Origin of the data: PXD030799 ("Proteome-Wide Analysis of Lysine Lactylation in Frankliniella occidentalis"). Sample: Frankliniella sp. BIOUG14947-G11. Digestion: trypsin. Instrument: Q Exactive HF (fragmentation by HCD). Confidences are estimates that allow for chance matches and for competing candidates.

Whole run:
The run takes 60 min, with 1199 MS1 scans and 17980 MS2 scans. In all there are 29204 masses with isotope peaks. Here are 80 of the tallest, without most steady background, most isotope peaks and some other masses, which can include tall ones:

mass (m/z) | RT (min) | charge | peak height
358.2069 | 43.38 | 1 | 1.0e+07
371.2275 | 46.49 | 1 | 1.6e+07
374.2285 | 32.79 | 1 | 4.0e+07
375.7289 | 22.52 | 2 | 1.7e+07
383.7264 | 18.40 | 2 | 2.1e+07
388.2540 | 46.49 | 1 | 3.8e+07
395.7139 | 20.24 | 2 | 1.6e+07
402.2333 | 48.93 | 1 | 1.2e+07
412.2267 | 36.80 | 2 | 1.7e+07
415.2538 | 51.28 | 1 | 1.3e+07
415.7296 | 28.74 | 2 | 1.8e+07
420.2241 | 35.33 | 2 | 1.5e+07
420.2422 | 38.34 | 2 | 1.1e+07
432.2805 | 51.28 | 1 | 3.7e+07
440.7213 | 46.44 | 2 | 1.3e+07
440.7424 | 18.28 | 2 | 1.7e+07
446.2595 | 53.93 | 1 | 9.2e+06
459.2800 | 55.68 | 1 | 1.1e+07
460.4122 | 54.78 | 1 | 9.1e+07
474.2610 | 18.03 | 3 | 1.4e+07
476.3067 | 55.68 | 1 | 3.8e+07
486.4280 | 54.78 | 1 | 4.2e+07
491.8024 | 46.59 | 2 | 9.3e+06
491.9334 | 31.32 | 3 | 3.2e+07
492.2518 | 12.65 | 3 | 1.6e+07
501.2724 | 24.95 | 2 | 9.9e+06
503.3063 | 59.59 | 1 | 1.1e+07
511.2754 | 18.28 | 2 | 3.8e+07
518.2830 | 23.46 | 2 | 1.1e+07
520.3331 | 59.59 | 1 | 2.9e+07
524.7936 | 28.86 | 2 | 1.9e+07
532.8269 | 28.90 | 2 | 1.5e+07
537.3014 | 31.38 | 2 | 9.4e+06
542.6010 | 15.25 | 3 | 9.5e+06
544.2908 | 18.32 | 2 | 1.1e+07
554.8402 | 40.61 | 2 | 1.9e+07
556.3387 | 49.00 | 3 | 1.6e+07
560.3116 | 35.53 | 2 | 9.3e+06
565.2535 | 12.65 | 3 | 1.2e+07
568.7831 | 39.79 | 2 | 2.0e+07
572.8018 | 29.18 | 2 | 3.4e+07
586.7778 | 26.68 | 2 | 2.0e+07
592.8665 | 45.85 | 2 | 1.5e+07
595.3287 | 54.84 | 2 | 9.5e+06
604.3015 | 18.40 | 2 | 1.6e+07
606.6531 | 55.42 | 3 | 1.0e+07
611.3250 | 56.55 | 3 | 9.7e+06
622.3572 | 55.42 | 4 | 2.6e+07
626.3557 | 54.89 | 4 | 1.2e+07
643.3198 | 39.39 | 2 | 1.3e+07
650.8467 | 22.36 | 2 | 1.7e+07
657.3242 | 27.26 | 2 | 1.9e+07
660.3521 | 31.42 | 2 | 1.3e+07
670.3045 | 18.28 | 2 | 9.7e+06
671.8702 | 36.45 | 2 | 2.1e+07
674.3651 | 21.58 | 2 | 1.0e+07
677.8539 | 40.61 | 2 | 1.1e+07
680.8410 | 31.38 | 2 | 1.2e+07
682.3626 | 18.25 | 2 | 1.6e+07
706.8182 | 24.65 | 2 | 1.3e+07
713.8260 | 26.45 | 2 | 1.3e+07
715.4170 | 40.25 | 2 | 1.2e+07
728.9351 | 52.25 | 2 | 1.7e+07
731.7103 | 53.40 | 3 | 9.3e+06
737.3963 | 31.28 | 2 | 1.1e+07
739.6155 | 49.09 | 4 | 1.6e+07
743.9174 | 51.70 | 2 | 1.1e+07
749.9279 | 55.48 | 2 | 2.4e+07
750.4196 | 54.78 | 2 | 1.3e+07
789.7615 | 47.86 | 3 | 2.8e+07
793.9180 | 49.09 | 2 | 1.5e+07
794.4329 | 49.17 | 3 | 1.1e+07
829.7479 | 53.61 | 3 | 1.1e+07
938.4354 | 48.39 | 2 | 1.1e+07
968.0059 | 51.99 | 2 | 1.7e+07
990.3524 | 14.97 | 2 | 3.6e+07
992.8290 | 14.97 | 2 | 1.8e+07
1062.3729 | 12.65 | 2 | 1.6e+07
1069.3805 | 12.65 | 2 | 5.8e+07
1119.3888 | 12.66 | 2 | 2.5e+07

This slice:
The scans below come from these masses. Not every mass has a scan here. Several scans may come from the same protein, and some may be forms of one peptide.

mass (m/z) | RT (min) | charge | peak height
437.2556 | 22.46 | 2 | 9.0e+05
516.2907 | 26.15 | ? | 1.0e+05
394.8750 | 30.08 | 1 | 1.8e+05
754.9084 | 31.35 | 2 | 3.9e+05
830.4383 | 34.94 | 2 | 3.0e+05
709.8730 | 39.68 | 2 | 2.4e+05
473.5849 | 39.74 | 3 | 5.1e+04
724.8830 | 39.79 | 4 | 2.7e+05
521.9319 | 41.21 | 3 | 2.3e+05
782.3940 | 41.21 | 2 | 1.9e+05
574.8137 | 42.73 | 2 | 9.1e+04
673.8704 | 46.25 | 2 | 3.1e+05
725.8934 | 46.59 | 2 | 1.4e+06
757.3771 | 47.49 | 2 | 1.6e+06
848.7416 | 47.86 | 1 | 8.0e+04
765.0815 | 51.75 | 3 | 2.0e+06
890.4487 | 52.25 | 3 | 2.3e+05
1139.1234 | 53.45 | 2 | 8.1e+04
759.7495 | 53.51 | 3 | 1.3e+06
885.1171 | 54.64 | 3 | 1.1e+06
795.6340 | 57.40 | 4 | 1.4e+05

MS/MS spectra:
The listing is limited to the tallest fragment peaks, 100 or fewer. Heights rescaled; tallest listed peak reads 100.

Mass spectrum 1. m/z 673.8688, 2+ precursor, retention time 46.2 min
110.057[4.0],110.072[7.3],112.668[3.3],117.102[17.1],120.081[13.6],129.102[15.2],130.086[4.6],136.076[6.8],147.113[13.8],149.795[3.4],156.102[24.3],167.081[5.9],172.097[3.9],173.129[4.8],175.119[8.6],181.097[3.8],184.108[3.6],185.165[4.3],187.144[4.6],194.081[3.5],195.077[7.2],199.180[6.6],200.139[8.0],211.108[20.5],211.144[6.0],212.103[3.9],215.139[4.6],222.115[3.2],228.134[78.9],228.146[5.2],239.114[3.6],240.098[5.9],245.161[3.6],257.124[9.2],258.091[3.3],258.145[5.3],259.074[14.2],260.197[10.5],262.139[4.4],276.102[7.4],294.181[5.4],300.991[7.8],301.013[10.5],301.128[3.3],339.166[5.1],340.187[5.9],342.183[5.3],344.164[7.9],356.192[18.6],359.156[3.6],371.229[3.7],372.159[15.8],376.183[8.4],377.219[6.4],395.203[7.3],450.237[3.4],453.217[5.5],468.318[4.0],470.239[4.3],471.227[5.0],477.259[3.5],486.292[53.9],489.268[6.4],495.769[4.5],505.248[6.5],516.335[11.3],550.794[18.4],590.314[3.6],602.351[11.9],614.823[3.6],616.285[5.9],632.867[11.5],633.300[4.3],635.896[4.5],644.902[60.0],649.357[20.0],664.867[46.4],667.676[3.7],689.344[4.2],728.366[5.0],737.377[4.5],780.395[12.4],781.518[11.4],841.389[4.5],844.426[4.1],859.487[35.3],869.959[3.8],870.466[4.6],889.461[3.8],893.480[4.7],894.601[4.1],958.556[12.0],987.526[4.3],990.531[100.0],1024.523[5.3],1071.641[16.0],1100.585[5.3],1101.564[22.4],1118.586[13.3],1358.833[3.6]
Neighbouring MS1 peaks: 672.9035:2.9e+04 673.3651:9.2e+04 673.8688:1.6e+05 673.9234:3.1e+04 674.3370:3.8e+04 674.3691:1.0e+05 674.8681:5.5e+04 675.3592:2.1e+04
Proposed peptide: VQQPLMYPELK with an M+1 precursor
Match probability: 90%
Alternative assignments: none
From: Allergen Cr-PI-like (LOC113214392, A0A6J1TCU3, Frankliniella occidentalis)
Assignments:
y8 990.531
b2 228.134
y4 486.292
y9-17 1101.564
b2-17 211.108
y5 649.357
b3 356.192
y9-18^2+ 550.794
y1-18 129.102
y1 147.113
y9 1118.586
y6 780.395
y2 260.197
int. QQ 257.124
a2 200.139
immonium Y 136.076
int. PLMY 505.248
int. PL 211.144
int. PEL 340.187
y9-18 1100.585
int. PLM 342.183
b3-17 339.166
y7 893.480
y1-17 130.086
y8^2+ 495.769
int. QPLM 470.239
y3-18 371.229
y10-18^2+ 614.823

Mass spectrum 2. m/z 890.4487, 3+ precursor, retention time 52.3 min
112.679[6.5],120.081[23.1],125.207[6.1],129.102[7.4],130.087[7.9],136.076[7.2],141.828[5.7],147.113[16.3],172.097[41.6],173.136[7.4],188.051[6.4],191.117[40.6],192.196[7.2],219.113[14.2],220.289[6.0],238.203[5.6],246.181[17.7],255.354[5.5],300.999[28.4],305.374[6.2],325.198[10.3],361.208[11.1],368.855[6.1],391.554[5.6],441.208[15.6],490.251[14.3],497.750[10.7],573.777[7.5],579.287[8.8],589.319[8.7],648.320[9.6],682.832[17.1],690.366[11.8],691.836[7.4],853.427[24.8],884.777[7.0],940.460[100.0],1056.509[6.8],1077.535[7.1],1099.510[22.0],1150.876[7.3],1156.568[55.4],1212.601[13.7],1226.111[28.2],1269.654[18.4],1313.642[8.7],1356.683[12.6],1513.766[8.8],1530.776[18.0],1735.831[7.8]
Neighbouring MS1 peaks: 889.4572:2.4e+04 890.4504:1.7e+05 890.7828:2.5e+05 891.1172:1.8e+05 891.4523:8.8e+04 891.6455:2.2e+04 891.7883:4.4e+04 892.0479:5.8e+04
Proposed peptide: AFPARPENSELTSLK[hydroxyisobutyryl]SYTVEDVK with an M+2 precursor
Match probability: 90%
Alternative assignments: none
From: Allergen Cr-PI-like (LOC113214392, A0A6J1TCU3, Frankliniella occidentalis)
Assignments:
y8 940.460
a2 191.117
y7 853.427
immonium F 120.081
b10 1099.510
y2 246.181
y1 147.113
y4 490.251
b2 219.113
b11 1212.601
y6 690.366
y3 361.208
int. PAR 325.198
b12-18^2+ 648.320
b14 1513.766
y5 589.319
b12 1313.642
y1-17 130.087
b13-18^2+ 691.836
y1-18 129.102
immonium Y 136.076

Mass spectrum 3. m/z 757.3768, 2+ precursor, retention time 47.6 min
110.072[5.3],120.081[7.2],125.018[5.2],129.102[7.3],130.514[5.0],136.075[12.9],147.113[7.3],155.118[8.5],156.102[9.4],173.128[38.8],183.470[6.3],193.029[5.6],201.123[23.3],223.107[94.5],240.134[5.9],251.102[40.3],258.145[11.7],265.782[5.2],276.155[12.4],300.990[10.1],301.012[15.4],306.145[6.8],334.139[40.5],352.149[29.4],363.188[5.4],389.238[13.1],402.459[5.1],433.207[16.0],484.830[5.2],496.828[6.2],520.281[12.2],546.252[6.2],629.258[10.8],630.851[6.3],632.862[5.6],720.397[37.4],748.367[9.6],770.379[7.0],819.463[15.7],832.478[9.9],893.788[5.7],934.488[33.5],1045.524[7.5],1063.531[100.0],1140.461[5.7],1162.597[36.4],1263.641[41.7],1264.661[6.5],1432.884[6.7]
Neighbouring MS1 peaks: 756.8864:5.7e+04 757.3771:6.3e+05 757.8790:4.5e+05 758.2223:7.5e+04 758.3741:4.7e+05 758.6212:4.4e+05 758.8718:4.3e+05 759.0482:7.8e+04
Proposed peptide: SYTVEDVK[Lactyl]MIEK
Match probability: 90%
Alternative assignments: none
From: Allergen Cr-PI-like (LOC113214392, A0A6J1TCU3, Frankliniella occidentalis)
Assignments:
y8 1063.531
a2 223.107
y10 1263.641
b3-18 334.139
b2 251.102
int. TV-28 173.128
y5 720.397
y9 1162.597
y7 934.488
b3 352.149
int. TV 201.123
b4-18 433.207
y6 819.463
y3 389.238
immonium Y 136.075
y2 276.155
y4 520.281
y2-18 258.145
precursor-18^2+ 748.367
y8-18 1045.524
y1 147.113
y1-18 129.102

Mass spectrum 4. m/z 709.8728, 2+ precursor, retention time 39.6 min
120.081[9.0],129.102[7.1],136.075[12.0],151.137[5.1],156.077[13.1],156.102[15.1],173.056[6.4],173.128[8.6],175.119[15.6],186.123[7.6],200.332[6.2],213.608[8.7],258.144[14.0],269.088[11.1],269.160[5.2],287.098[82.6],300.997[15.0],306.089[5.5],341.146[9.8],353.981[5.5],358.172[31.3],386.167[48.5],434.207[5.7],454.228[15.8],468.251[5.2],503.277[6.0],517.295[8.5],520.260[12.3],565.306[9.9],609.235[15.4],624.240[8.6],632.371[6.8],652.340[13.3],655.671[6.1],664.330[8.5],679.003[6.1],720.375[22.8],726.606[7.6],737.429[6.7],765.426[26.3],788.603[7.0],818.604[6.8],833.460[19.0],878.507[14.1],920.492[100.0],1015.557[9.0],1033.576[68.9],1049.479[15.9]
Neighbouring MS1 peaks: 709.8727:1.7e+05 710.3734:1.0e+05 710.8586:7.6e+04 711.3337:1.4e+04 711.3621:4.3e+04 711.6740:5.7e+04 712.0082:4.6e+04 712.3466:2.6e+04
Proposed peptide: DGNVISIK[Lactyl]NHIH
Match probability: 90%
Alternative assignments: none
From: Allergen Cr-PI-like (LOC113214392, A0A6J1TCU3, Frankliniella occidentalis)
Assignments:
y7 920.492
b3 287.098
y8 1033.576
b4 386.167
a4 358.172
y5 720.375
y6 833.460
y1 156.077
y4 520.260
b3-18 269.088
int. IK[Lactyl]NH 565.306
y8-18 1015.557
y8^2+ 517.295
b2 173.056
y2 269.160

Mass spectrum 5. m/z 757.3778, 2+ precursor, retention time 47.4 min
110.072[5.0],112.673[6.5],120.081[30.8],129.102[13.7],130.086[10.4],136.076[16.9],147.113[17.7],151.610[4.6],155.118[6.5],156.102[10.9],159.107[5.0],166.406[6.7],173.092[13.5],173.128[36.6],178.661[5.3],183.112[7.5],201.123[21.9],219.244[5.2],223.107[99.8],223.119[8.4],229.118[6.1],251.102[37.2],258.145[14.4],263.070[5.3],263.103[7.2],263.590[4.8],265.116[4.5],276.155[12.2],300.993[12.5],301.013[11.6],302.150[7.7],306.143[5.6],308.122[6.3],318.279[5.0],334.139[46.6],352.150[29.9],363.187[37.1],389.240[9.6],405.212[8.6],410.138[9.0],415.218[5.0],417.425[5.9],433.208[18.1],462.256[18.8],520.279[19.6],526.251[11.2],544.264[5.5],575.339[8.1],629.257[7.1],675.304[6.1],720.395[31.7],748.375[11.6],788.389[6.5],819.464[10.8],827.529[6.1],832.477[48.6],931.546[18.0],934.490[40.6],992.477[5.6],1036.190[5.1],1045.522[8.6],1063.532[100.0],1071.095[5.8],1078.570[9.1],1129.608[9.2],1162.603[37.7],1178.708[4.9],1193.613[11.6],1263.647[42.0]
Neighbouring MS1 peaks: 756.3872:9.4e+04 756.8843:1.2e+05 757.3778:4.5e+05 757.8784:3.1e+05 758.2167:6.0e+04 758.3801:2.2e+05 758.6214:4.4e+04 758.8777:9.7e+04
The same precursor as scan 3 and at about the same time. Recurring here: scan 3's y3, y4, y5, y6, y7, y8, y9 and y10.
Proposed peptide: SYTVEDVK[Lactyl]MIEK
Match probability: 90%
Alternative assignments: none
From: Allergen Cr-PI-like (LOC113214392, A0A6J1TCU3, Frankliniella occidentalis)
Assignments:
y8 1063.532
a2 223.107
b3-18 334.139
y10 1263.647
y7 934.490
y9 1162.603
b2 251.102
int. TV-28 173.128
y5 720.395
b3 352.150
int. TV 201.123
y4 520.279
b4-18 433.208
y1 147.113
immonium Y 136.076
y2-18 258.145
y1-18 129.102
y2 276.155
precursor-18^2+ 748.375
y6 819.464
y1-17 130.086
y3 389.240
y8-18 1045.522
int. TV-18 183.112
int. VE 229.118
int. EDVK[Lactyl] 544.264
int. DVK[Lactyl] 415.218
int. YT 265.116

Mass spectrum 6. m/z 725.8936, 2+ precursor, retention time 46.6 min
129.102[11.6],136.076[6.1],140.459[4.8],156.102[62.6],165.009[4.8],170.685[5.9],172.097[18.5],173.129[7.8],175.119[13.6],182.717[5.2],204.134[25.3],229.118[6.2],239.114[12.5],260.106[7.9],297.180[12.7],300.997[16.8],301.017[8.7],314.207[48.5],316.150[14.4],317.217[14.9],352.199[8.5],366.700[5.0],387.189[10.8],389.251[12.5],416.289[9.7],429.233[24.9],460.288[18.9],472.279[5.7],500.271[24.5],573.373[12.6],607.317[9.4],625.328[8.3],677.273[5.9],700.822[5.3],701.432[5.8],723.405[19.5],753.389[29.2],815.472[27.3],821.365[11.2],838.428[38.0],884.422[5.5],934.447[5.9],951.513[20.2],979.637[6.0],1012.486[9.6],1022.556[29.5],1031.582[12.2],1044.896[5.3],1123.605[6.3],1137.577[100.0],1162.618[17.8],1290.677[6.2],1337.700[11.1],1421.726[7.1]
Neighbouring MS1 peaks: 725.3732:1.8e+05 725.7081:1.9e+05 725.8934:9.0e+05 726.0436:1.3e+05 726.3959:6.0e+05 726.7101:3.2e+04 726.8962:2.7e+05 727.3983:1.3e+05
Proposed peptide: IK[Lactyl]DAIDSGYVIGK
Match probability: 90%
Alternative assignments: none
From: Allergen Cr-PI-like (LOC113214392, A0A6J1TCU3, Frankliniella occidentalis)
Assignments:
y11 1137.577
b2 314.207
y8 838.428
y10 1022.556
y2 204.134
b3 429.233
b4 500.271
y9 951.513
y7 723.405
y3 317.217
int. K[Lactyl]D 316.150
b2-17 297.180
y1-18 129.102
y12 1337.700
int. K[Lactyl]DA 387.189
y4 416.289
int. ID 229.118
immonium Y 136.076
a4 472.279

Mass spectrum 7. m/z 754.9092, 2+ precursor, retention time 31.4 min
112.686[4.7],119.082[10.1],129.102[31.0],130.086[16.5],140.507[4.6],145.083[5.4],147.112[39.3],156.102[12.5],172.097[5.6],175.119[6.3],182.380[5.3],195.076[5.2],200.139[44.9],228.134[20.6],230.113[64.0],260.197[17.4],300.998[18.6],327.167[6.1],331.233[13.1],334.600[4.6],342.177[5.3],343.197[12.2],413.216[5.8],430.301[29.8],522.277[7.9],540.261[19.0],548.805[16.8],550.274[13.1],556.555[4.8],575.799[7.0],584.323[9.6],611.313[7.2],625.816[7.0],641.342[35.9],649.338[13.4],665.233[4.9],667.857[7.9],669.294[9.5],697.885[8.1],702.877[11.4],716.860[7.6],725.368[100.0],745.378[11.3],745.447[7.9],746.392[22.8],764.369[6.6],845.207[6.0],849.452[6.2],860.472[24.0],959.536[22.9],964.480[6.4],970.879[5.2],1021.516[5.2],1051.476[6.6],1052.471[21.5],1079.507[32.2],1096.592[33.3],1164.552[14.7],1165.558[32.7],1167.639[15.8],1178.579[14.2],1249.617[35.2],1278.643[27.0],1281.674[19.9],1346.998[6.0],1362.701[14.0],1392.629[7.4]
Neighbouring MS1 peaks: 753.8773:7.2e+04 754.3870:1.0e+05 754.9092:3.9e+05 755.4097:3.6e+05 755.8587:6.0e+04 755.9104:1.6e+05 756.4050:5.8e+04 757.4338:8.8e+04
Proposed peptide: NINAHVDK[Lactyl]DVAIK
Match probability: 90%
Alternative assignments: none
From: Allergen Cr-PI-like (LOC113214392, A0A6J1TCU3, Frankliniella occidentalis)
Assignments:
a2 200.139
y1 147.112
y11^2+ 641.342
b11 1249.617
y9 1096.592
b9 1079.507
y1-18 129.102
y4 430.301
y7 860.472
y8 959.536
precursor-17^2+ 746.392
b2 228.134
y11 1281.674
b9^2+ 540.261
y2 260.197
y9^2+ 548.805
y1-17 130.086
y10 1167.639
b10 1178.579
b12 1362.701
b6 649.338
y3 331.233
b5 550.274
y10^2+ 584.323
y12^2+ 697.885
a5 522.277
y6 745.447
b7 764.369
b8 964.480
b4 413.216
b3 342.177

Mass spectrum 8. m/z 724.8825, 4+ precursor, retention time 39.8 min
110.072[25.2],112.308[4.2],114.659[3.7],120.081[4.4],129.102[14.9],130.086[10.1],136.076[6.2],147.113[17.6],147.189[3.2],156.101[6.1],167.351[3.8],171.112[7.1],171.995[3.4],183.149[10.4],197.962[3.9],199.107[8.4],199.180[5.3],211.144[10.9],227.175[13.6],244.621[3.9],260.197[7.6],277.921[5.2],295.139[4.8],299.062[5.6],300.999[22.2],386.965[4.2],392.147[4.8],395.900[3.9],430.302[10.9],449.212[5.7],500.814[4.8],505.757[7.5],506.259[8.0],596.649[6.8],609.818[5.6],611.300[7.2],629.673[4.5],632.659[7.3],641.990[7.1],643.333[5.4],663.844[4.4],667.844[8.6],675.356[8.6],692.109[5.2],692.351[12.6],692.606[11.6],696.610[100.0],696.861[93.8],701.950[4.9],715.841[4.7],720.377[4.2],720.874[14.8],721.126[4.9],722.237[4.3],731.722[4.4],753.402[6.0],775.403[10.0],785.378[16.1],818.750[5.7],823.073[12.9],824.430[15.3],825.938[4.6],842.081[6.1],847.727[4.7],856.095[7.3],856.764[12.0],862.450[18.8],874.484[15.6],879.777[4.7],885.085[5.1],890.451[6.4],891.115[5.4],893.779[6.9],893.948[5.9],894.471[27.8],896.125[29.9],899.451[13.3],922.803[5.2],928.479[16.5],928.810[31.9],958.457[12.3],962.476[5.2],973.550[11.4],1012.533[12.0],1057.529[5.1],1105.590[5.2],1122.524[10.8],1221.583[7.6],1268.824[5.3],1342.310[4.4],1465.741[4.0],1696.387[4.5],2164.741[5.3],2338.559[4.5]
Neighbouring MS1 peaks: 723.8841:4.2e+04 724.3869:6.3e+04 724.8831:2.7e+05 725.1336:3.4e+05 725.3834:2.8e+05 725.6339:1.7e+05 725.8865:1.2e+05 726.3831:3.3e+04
Relative to scan 7, the neutral mass is about 1387.70 Da heavier. Recurring here: scan 7's y1, y2 and y4.
Proposed peptide: IPTNFNSVHVHQNINAHVDK[hydroxyisobutyryl]DVAIK
Match probability: 90%
Alternative assignments: none
From: Allergen Cr-PI-like (LOC113214392, A0A6J1TCU3, Frankliniella occidentalis)
Assignments:
y24^4+ 696.610
y24^4+ 13C 696.861
y24^3+ 13C 928.810
y23^3+ 896.125
y15^2+ 894.471
immonium H 110.072
y22^3+ 862.450
y1 147.113
y24^3+ 928.479
y7 874.484
y21^3+ 824.430
y1-18 129.102
b21^3+ 823.073
y17^2+ 1012.533
y8 973.550
b2 211.144
y4 430.302
a2 183.149
y1-17 130.086
y20^3+ 775.403
y17^3+ 675.356
b9^2+ 13C 506.259
y2 260.197
b9^2+ 505.757
b22^3+ 856.095
b17^3+ 641.990
y15^3+ 596.649
y13-17^2+ 753.402
b16^2+ 893.948
b17^2+ 962.476
y19^2+ 1105.590
b23^3+ 879.777
y14^2+ 825.938
y16^3+ 629.673
immonium F 120.081
precursor-18^4+ 720.377

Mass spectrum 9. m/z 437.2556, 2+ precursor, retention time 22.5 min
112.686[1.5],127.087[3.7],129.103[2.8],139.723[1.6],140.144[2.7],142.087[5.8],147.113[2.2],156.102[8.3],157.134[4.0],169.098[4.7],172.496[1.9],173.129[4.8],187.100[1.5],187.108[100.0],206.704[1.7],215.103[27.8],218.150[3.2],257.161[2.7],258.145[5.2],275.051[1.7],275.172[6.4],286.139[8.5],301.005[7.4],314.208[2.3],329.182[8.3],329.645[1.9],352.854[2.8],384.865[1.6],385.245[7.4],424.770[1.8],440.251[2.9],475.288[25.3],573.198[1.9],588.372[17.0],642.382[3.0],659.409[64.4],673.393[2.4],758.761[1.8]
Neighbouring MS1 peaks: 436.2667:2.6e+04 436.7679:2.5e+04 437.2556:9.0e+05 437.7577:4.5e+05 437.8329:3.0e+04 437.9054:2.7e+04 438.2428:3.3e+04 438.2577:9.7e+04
Proposed peptide: DVAIK[Lactyl]QK
Match probability: 75%
Alternative assignments: none
From: Allergen Cr-PI-like (LOC113214392, A0A6J1TCU3, Frankliniella occidentalis), if the peptide is right
Assignments:
a2 187.108
y5 659.409
b2 215.103
y3 475.288
y4 588.372
b3 286.139
int. K[Lactyl]Q 329.182
int. AIK[Lactyl] 385.245
y2 275.172
a3 258.145
y5-17 642.382
y1-18 129.103
y2-18 257.161
int. IK[Lactyl] 314.208
y1 147.113

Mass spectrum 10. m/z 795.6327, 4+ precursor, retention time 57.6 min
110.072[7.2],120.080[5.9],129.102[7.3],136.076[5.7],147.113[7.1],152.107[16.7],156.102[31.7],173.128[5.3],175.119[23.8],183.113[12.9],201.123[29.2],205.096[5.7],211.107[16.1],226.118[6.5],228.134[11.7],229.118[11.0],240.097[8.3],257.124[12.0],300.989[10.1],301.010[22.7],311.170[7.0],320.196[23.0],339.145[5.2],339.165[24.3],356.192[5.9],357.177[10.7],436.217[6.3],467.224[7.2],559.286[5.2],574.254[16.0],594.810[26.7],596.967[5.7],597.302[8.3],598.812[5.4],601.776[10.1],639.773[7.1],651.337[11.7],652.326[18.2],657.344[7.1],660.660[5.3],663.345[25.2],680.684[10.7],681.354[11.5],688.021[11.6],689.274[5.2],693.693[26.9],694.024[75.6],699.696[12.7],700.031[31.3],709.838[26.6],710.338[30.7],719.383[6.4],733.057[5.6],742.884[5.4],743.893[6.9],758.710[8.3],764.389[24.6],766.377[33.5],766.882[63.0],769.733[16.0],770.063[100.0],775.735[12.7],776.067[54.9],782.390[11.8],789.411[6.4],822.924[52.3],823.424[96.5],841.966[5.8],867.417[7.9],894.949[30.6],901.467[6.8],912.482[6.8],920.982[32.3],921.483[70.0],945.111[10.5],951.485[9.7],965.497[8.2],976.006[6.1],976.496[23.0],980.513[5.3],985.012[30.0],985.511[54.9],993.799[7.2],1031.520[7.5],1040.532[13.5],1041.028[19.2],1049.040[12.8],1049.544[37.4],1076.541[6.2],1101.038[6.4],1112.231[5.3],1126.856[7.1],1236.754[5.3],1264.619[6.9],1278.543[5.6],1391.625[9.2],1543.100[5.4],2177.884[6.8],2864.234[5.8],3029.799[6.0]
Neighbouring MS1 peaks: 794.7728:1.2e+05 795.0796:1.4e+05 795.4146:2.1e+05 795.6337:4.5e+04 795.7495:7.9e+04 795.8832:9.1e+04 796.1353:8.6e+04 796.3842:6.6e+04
Proposed peptide: K[Lactyl]FMSMHQQGMLPQGEIFHLYNDSQLK
Match probability: 40%
Alternative assignments: none
From: Allergen Cr-PI-like (LOC113214392, A0A6J1TCU3, Frankliniella occidentalis), if the peptide is right
Assignments:
y15^2+ 894.949
a2 320.196
b9^2+ 574.254
y13^2+ 782.390
y16^2+ 951.485
b11 1391.625
y15^3+ 13C 597.302
y7 867.417
y1-18 129.102
immonium H 110.072
y25^3+ 993.799
y1 147.113
b10^2+ 639.773
y10 1264.619
y19-17^2+ 1101.038
immonium F 120.080
y15^3+ 596.967
immonium Y 136.076
b10 1278.543
y8 980.513
a1 173.128
y9^2+ 559.286

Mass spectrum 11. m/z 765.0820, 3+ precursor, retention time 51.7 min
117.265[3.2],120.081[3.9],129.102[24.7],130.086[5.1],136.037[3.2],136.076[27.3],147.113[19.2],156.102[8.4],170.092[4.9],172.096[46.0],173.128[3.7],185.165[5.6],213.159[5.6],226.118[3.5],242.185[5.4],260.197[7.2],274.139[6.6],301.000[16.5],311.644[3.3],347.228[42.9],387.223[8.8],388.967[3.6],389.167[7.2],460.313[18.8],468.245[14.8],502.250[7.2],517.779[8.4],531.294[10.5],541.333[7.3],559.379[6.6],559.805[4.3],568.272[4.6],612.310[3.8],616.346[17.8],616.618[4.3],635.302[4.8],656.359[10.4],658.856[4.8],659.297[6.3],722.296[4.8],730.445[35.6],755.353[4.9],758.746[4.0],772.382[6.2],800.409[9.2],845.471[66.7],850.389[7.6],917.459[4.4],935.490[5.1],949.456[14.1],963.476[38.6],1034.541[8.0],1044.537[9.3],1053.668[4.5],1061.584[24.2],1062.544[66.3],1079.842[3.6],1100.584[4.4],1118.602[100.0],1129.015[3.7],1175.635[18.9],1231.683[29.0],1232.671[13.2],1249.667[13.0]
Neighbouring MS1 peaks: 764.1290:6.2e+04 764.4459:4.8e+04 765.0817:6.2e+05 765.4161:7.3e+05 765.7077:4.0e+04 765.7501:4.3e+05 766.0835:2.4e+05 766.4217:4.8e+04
Proposed peptide: IKDAIDSGYVIGK[hydroxyisobutyryl]DGNVISIK with an M+2 precursor
Match probability: 90%
Alternative assignments: none
From: Allergen Cr-PI-like (LOC113214392, A0A6J1TCU3, Frankliniella occidentalis)
Assignments:
y8 845.471
b10 1062.544
y3 347.228
b9 963.476
y7 730.445
immonium Y 136.076
y1-18 129.102
y1 147.113
b11 1175.635
y4 460.313
b6 656.359
b10-18 1044.537
b8 800.409
b5 541.333
y2 260.197
y5 559.379
int. VI 213.159
int. VI-28 185.165
b2 242.185
y1-17 130.086
precursor-17^3+ 758.746

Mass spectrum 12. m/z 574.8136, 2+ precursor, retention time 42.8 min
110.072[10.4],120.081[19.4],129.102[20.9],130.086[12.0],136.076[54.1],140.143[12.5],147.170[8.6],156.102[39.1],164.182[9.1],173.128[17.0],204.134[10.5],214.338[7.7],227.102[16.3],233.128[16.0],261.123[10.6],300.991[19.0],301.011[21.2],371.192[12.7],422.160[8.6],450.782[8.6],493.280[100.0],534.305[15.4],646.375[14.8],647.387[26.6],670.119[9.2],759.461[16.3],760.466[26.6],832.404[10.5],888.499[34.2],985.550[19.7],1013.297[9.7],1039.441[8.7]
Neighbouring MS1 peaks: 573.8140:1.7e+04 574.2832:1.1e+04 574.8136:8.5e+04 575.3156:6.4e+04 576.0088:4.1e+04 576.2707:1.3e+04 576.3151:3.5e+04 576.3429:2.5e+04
Proposed peptide: YPELK[Lactyl]ELGK
Match probability: 90%
Alternative assignments: none
From: Allergen Cr-PI-like (LOC113214392, A0A6J1TCU3, Frankliniella occidentalis)
Assignments:
y8^2+ 493.280
immonium Y 136.076
y7 888.499
y1-18 129.102
y8 985.550
y6 759.461
int. PE 227.102
a2 233.128
y5 646.375
y1-17 130.086
b2 261.123
b6 832.404
y2 204.134

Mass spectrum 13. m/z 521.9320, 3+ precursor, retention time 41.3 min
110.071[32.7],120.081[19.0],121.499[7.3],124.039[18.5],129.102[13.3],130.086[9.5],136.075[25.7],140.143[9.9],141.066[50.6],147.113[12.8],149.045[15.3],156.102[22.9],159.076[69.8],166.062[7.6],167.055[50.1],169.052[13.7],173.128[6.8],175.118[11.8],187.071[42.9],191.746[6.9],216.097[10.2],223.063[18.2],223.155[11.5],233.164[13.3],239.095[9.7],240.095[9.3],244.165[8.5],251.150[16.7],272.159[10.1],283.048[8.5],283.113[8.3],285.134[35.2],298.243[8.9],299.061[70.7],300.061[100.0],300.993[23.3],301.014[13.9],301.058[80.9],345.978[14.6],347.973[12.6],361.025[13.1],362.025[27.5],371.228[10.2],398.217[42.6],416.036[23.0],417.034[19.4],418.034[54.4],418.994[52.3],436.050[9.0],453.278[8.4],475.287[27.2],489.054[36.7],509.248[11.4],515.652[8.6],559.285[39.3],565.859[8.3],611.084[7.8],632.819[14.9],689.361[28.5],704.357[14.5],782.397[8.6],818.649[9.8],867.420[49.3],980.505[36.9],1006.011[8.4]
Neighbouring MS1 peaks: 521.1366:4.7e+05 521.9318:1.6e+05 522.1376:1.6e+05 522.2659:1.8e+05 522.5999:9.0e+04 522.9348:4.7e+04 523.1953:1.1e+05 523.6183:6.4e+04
Proposed peptide: GEIFHLYNDSQLK
Match probability: 99%
Alternative assignments: none
From: Allergen Cr-PI-like (LOC113214392, A0A6J1TCU3, Frankliniella occidentalis)
Assignments:
a2 159.076
y7 867.420
b2 187.071
int. IFH 398.217
y9^2+ 559.285
y8 980.505
immonium H 110.071
y11^2+ 689.361
y4 475.287
immonium Y 136.075
immonium F 120.081
y10^2+ 632.819
y6 704.357
y1-18 129.102
y1 147.113
y3-17 371.228
a3 272.159
y1-17 130.086
precursor^2+ 782.397

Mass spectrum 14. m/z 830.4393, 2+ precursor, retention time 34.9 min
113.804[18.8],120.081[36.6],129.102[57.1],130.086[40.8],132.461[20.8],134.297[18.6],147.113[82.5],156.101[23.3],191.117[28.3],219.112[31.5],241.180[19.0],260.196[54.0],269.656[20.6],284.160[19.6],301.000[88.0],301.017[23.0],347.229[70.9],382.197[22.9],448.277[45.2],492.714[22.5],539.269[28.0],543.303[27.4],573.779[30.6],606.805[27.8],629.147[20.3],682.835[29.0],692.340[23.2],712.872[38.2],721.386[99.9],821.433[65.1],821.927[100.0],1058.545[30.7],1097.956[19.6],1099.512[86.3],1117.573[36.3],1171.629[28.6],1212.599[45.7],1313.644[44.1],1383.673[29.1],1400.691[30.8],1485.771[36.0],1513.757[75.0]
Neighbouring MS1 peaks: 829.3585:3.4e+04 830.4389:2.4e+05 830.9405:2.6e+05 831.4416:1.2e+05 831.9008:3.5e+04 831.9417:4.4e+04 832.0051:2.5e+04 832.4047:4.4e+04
Proposed peptide: AFPARPENSELTSLK
Match probability: 99%
Alternative assignments: none
From: Allergen Cr-PI-like (LOC113214392, A0A6J1TCU3, Frankliniella occidentalis)
Assignments:
precursor-17^2+ 821.927
y13^2+ 721.386
b10 1099.512
y1 147.113
b14 1513.757
y3 347.229
precursor-18^2+ 821.433
y1-18 129.102
y2 260.196
b11 1212.599
y4 448.277
b12 1313.644
y1-17 130.086
y13-17^2+ 712.872
immonium F 120.081
y10 1117.573
a14 1485.771
b2 219.112
b13 1400.691
a2 191.117
b11^2+ 606.805
b5 543.303

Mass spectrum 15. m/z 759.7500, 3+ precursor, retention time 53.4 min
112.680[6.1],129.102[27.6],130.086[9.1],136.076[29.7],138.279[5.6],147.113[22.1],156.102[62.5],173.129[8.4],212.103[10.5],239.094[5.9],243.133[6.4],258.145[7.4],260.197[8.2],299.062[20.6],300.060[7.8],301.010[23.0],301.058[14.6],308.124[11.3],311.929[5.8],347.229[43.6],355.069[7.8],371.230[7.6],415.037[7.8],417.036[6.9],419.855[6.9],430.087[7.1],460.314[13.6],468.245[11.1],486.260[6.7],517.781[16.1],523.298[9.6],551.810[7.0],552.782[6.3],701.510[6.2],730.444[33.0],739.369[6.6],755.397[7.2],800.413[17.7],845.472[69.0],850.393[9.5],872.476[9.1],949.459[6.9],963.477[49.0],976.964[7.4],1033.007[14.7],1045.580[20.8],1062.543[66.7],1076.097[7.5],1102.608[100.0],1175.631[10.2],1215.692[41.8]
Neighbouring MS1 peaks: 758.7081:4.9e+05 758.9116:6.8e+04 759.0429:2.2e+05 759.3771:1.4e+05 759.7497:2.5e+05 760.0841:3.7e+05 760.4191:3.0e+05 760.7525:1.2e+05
Proposed peptide: IKDAIDSGYVIGK[Lactyl]DGNVISIK
Match probability: 90%
Alternative assignments: none
From: Allergen Cr-PI-like (LOC113214392, A0A6J1TCU3, Frankliniella occidentalis)
Assignments:
y10 1102.608
y8 845.472
b10 1062.543
b9 963.477
y3 347.229
y11 1215.692
y7 730.444
immonium Y 136.076
y1-18 129.102
y1 147.113
y9 1045.580
b8 800.413
y4 460.314
int. SGY 308.124
b11 1175.631
y9^2+ 523.298
y1-17 130.086
y2 260.197
int. IGK[Lactyl] 371.230
int. GK[Lactyl] 258.145
y10^2+ 551.810

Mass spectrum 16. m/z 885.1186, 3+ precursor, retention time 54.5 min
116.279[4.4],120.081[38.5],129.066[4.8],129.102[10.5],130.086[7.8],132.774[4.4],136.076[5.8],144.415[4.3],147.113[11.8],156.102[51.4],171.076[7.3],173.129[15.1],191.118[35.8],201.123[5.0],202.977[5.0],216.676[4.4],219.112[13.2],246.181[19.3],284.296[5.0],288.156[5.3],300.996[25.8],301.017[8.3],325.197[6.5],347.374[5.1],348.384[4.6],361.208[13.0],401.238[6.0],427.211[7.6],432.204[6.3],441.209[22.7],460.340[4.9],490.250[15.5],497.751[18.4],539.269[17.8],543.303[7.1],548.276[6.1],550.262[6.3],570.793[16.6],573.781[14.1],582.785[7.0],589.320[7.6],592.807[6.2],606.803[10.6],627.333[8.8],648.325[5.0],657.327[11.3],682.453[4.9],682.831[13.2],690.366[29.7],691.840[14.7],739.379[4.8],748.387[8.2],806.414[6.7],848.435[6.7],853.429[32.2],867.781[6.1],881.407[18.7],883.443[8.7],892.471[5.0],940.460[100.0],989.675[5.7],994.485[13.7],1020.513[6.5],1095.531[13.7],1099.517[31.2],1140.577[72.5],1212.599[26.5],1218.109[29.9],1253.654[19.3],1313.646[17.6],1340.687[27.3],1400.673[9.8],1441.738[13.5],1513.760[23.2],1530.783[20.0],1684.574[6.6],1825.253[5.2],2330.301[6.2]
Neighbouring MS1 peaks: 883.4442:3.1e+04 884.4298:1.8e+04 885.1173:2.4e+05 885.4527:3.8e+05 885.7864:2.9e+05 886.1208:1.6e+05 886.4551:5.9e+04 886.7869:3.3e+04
Against scan 14, the neutral mass is about 993.47 Da heavier. Recurring here: scan 14's b5, b10, b11, b11^2+, b12, b13, b14 and y1. Moved by the same mass, divided by the ion's charge: scan 14's y2 to 1253.654 (y10 here), y3 to 1340.687 (y11 here), y4 to 1441.738 (y12 here), y13^2+ to 1218.109 (y21^2+ here).
Proposed peptide: AFPARPENSELTSLK[Lactyl]SYTVEDVK
Match probability: 90%
Alternative assignments: none
From: Allergen Cr-PI-like (LOC113214392, A0A6J1TCU3, Frankliniella occidentalis)
Assignments:
y8 940.460
y9 1140.577
immonium F 120.081
a2 191.118
y7 853.429
b10 1099.517
y21^2+ 1218.109
y6 690.366
y11 1340.687
b11 1212.599
b14 1513.760
y10 1253.654
y2 246.181
b12 1313.646
y9^2+ 570.793
y4 490.250
int. SL-28 173.129
b13-18^2+ 691.840
y12 1441.738
b2 219.112
y3 361.208
y1 147.113
b12^2+ 657.327
b11^2+ 606.803
y1-18 129.102
b13 1400.673
y10^2+ 627.333
b8 883.443
b14-18^2+ 748.387
y1-17 130.086
y5 589.320
b5 543.303
b15-18^2+ 848.435
int. PAR 325.197
b10^2+ 550.262
int. SLK[Lactyl] 401.238
immonium Y 136.076
int. K[Lactyl]S 288.156
int. SL 201.123
b12-18^2+ 648.325

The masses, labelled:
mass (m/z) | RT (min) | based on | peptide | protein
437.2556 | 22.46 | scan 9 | DVAIK[Lactyl]QK (uncertain) | Allergen Cr-PI-like (A0A6J1TCU3), if the peptide is right
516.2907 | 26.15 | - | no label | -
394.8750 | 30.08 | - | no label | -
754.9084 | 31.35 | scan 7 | NINAHVDK[Lactyl]DVAIK | Allergen Cr-PI-like (A0A6J1TCU3)
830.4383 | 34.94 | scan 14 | AFPARPENSELTSLK | Allergen Cr-PI-like (A0A6J1TCU3)
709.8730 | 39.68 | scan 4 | DGNVISIK[Lactyl]NHIH | Allergen Cr-PI-like (A0A6J1TCU3)
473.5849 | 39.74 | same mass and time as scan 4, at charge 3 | DGNVISIK[Lactyl]NHIH | Allergen Cr-PI-like (A0A6J1TCU3)
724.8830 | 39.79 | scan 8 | IPTNFNSVHVHQNINAHVDK[hydroxyisobutyryl]DVAIK | Allergen Cr-PI-like (A0A6J1TCU3)
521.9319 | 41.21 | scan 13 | GEIFHLYNDSQLK | Allergen Cr-PI-like (A0A6J1TCU3)
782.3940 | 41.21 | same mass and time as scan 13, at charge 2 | GEIFHLYNDSQLK | Allergen Cr-PI-like (A0A6J1TCU3)
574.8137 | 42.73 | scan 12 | YPELK[Lactyl]ELGK | Allergen Cr-PI-like (A0A6J1TCU3)
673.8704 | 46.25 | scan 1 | VQQPLMYPELK with an M+1 precursor | Allergen Cr-PI-like (A0A6J1TCU3)
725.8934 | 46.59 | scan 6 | IK[Lactyl]DAIDSGYVIGK | Allergen Cr-PI-like (A0A6J1TCU3)
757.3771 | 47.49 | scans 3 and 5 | SYTVEDVK[Lactyl]MIEK | Allergen Cr-PI-like (A0A6J1TCU3)
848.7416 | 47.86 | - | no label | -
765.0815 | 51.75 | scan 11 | IKDAIDSGYVIGK[hydroxyisobutyryl]DGNVISIK with an M+2 precursor | Allergen Cr-PI-like (A0A6J1TCU3)
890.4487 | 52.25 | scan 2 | AFPARPENSELTSLK[hydroxyisobutyryl]SYTVEDVK with an M+2 precursor | Allergen Cr-PI-like (A0A6J1TCU3)
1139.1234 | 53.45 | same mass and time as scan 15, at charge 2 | IKDAIDSGYVIGK[Lactyl]DGNVISIK | Allergen Cr-PI-like (A0A6J1TCU3)
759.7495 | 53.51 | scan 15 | IKDAIDSGYVIGK[Lactyl]DGNVISIK | Allergen Cr-PI-like (A0A6J1TCU3)
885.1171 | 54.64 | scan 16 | AFPARPENSELTSLK[Lactyl]SYTVEDVK | Allergen Cr-PI-like (A0A6J1TCU3)
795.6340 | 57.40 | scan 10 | K[Lactyl]FMSMHQQGMLPQGEIFHLYNDSQLK (only a guess) | Allergen Cr-PI-like (A0A6J1TCU3), if the peptide is right

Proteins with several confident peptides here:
- Scans 1, 2, 3, 4, 5, 6, 7, 8, 11, 12, 13, 14, 15 and 16: 11 peptides of Allergen Cr-PI-like (LOC113214392, A0A6J1TCU3, Frankliniella occidentalis). These scans cover residues 17-41, 52-66, 98-110, 301-327 and 329-353 of its 747 residues. Scans 9 and 10 may belong here too.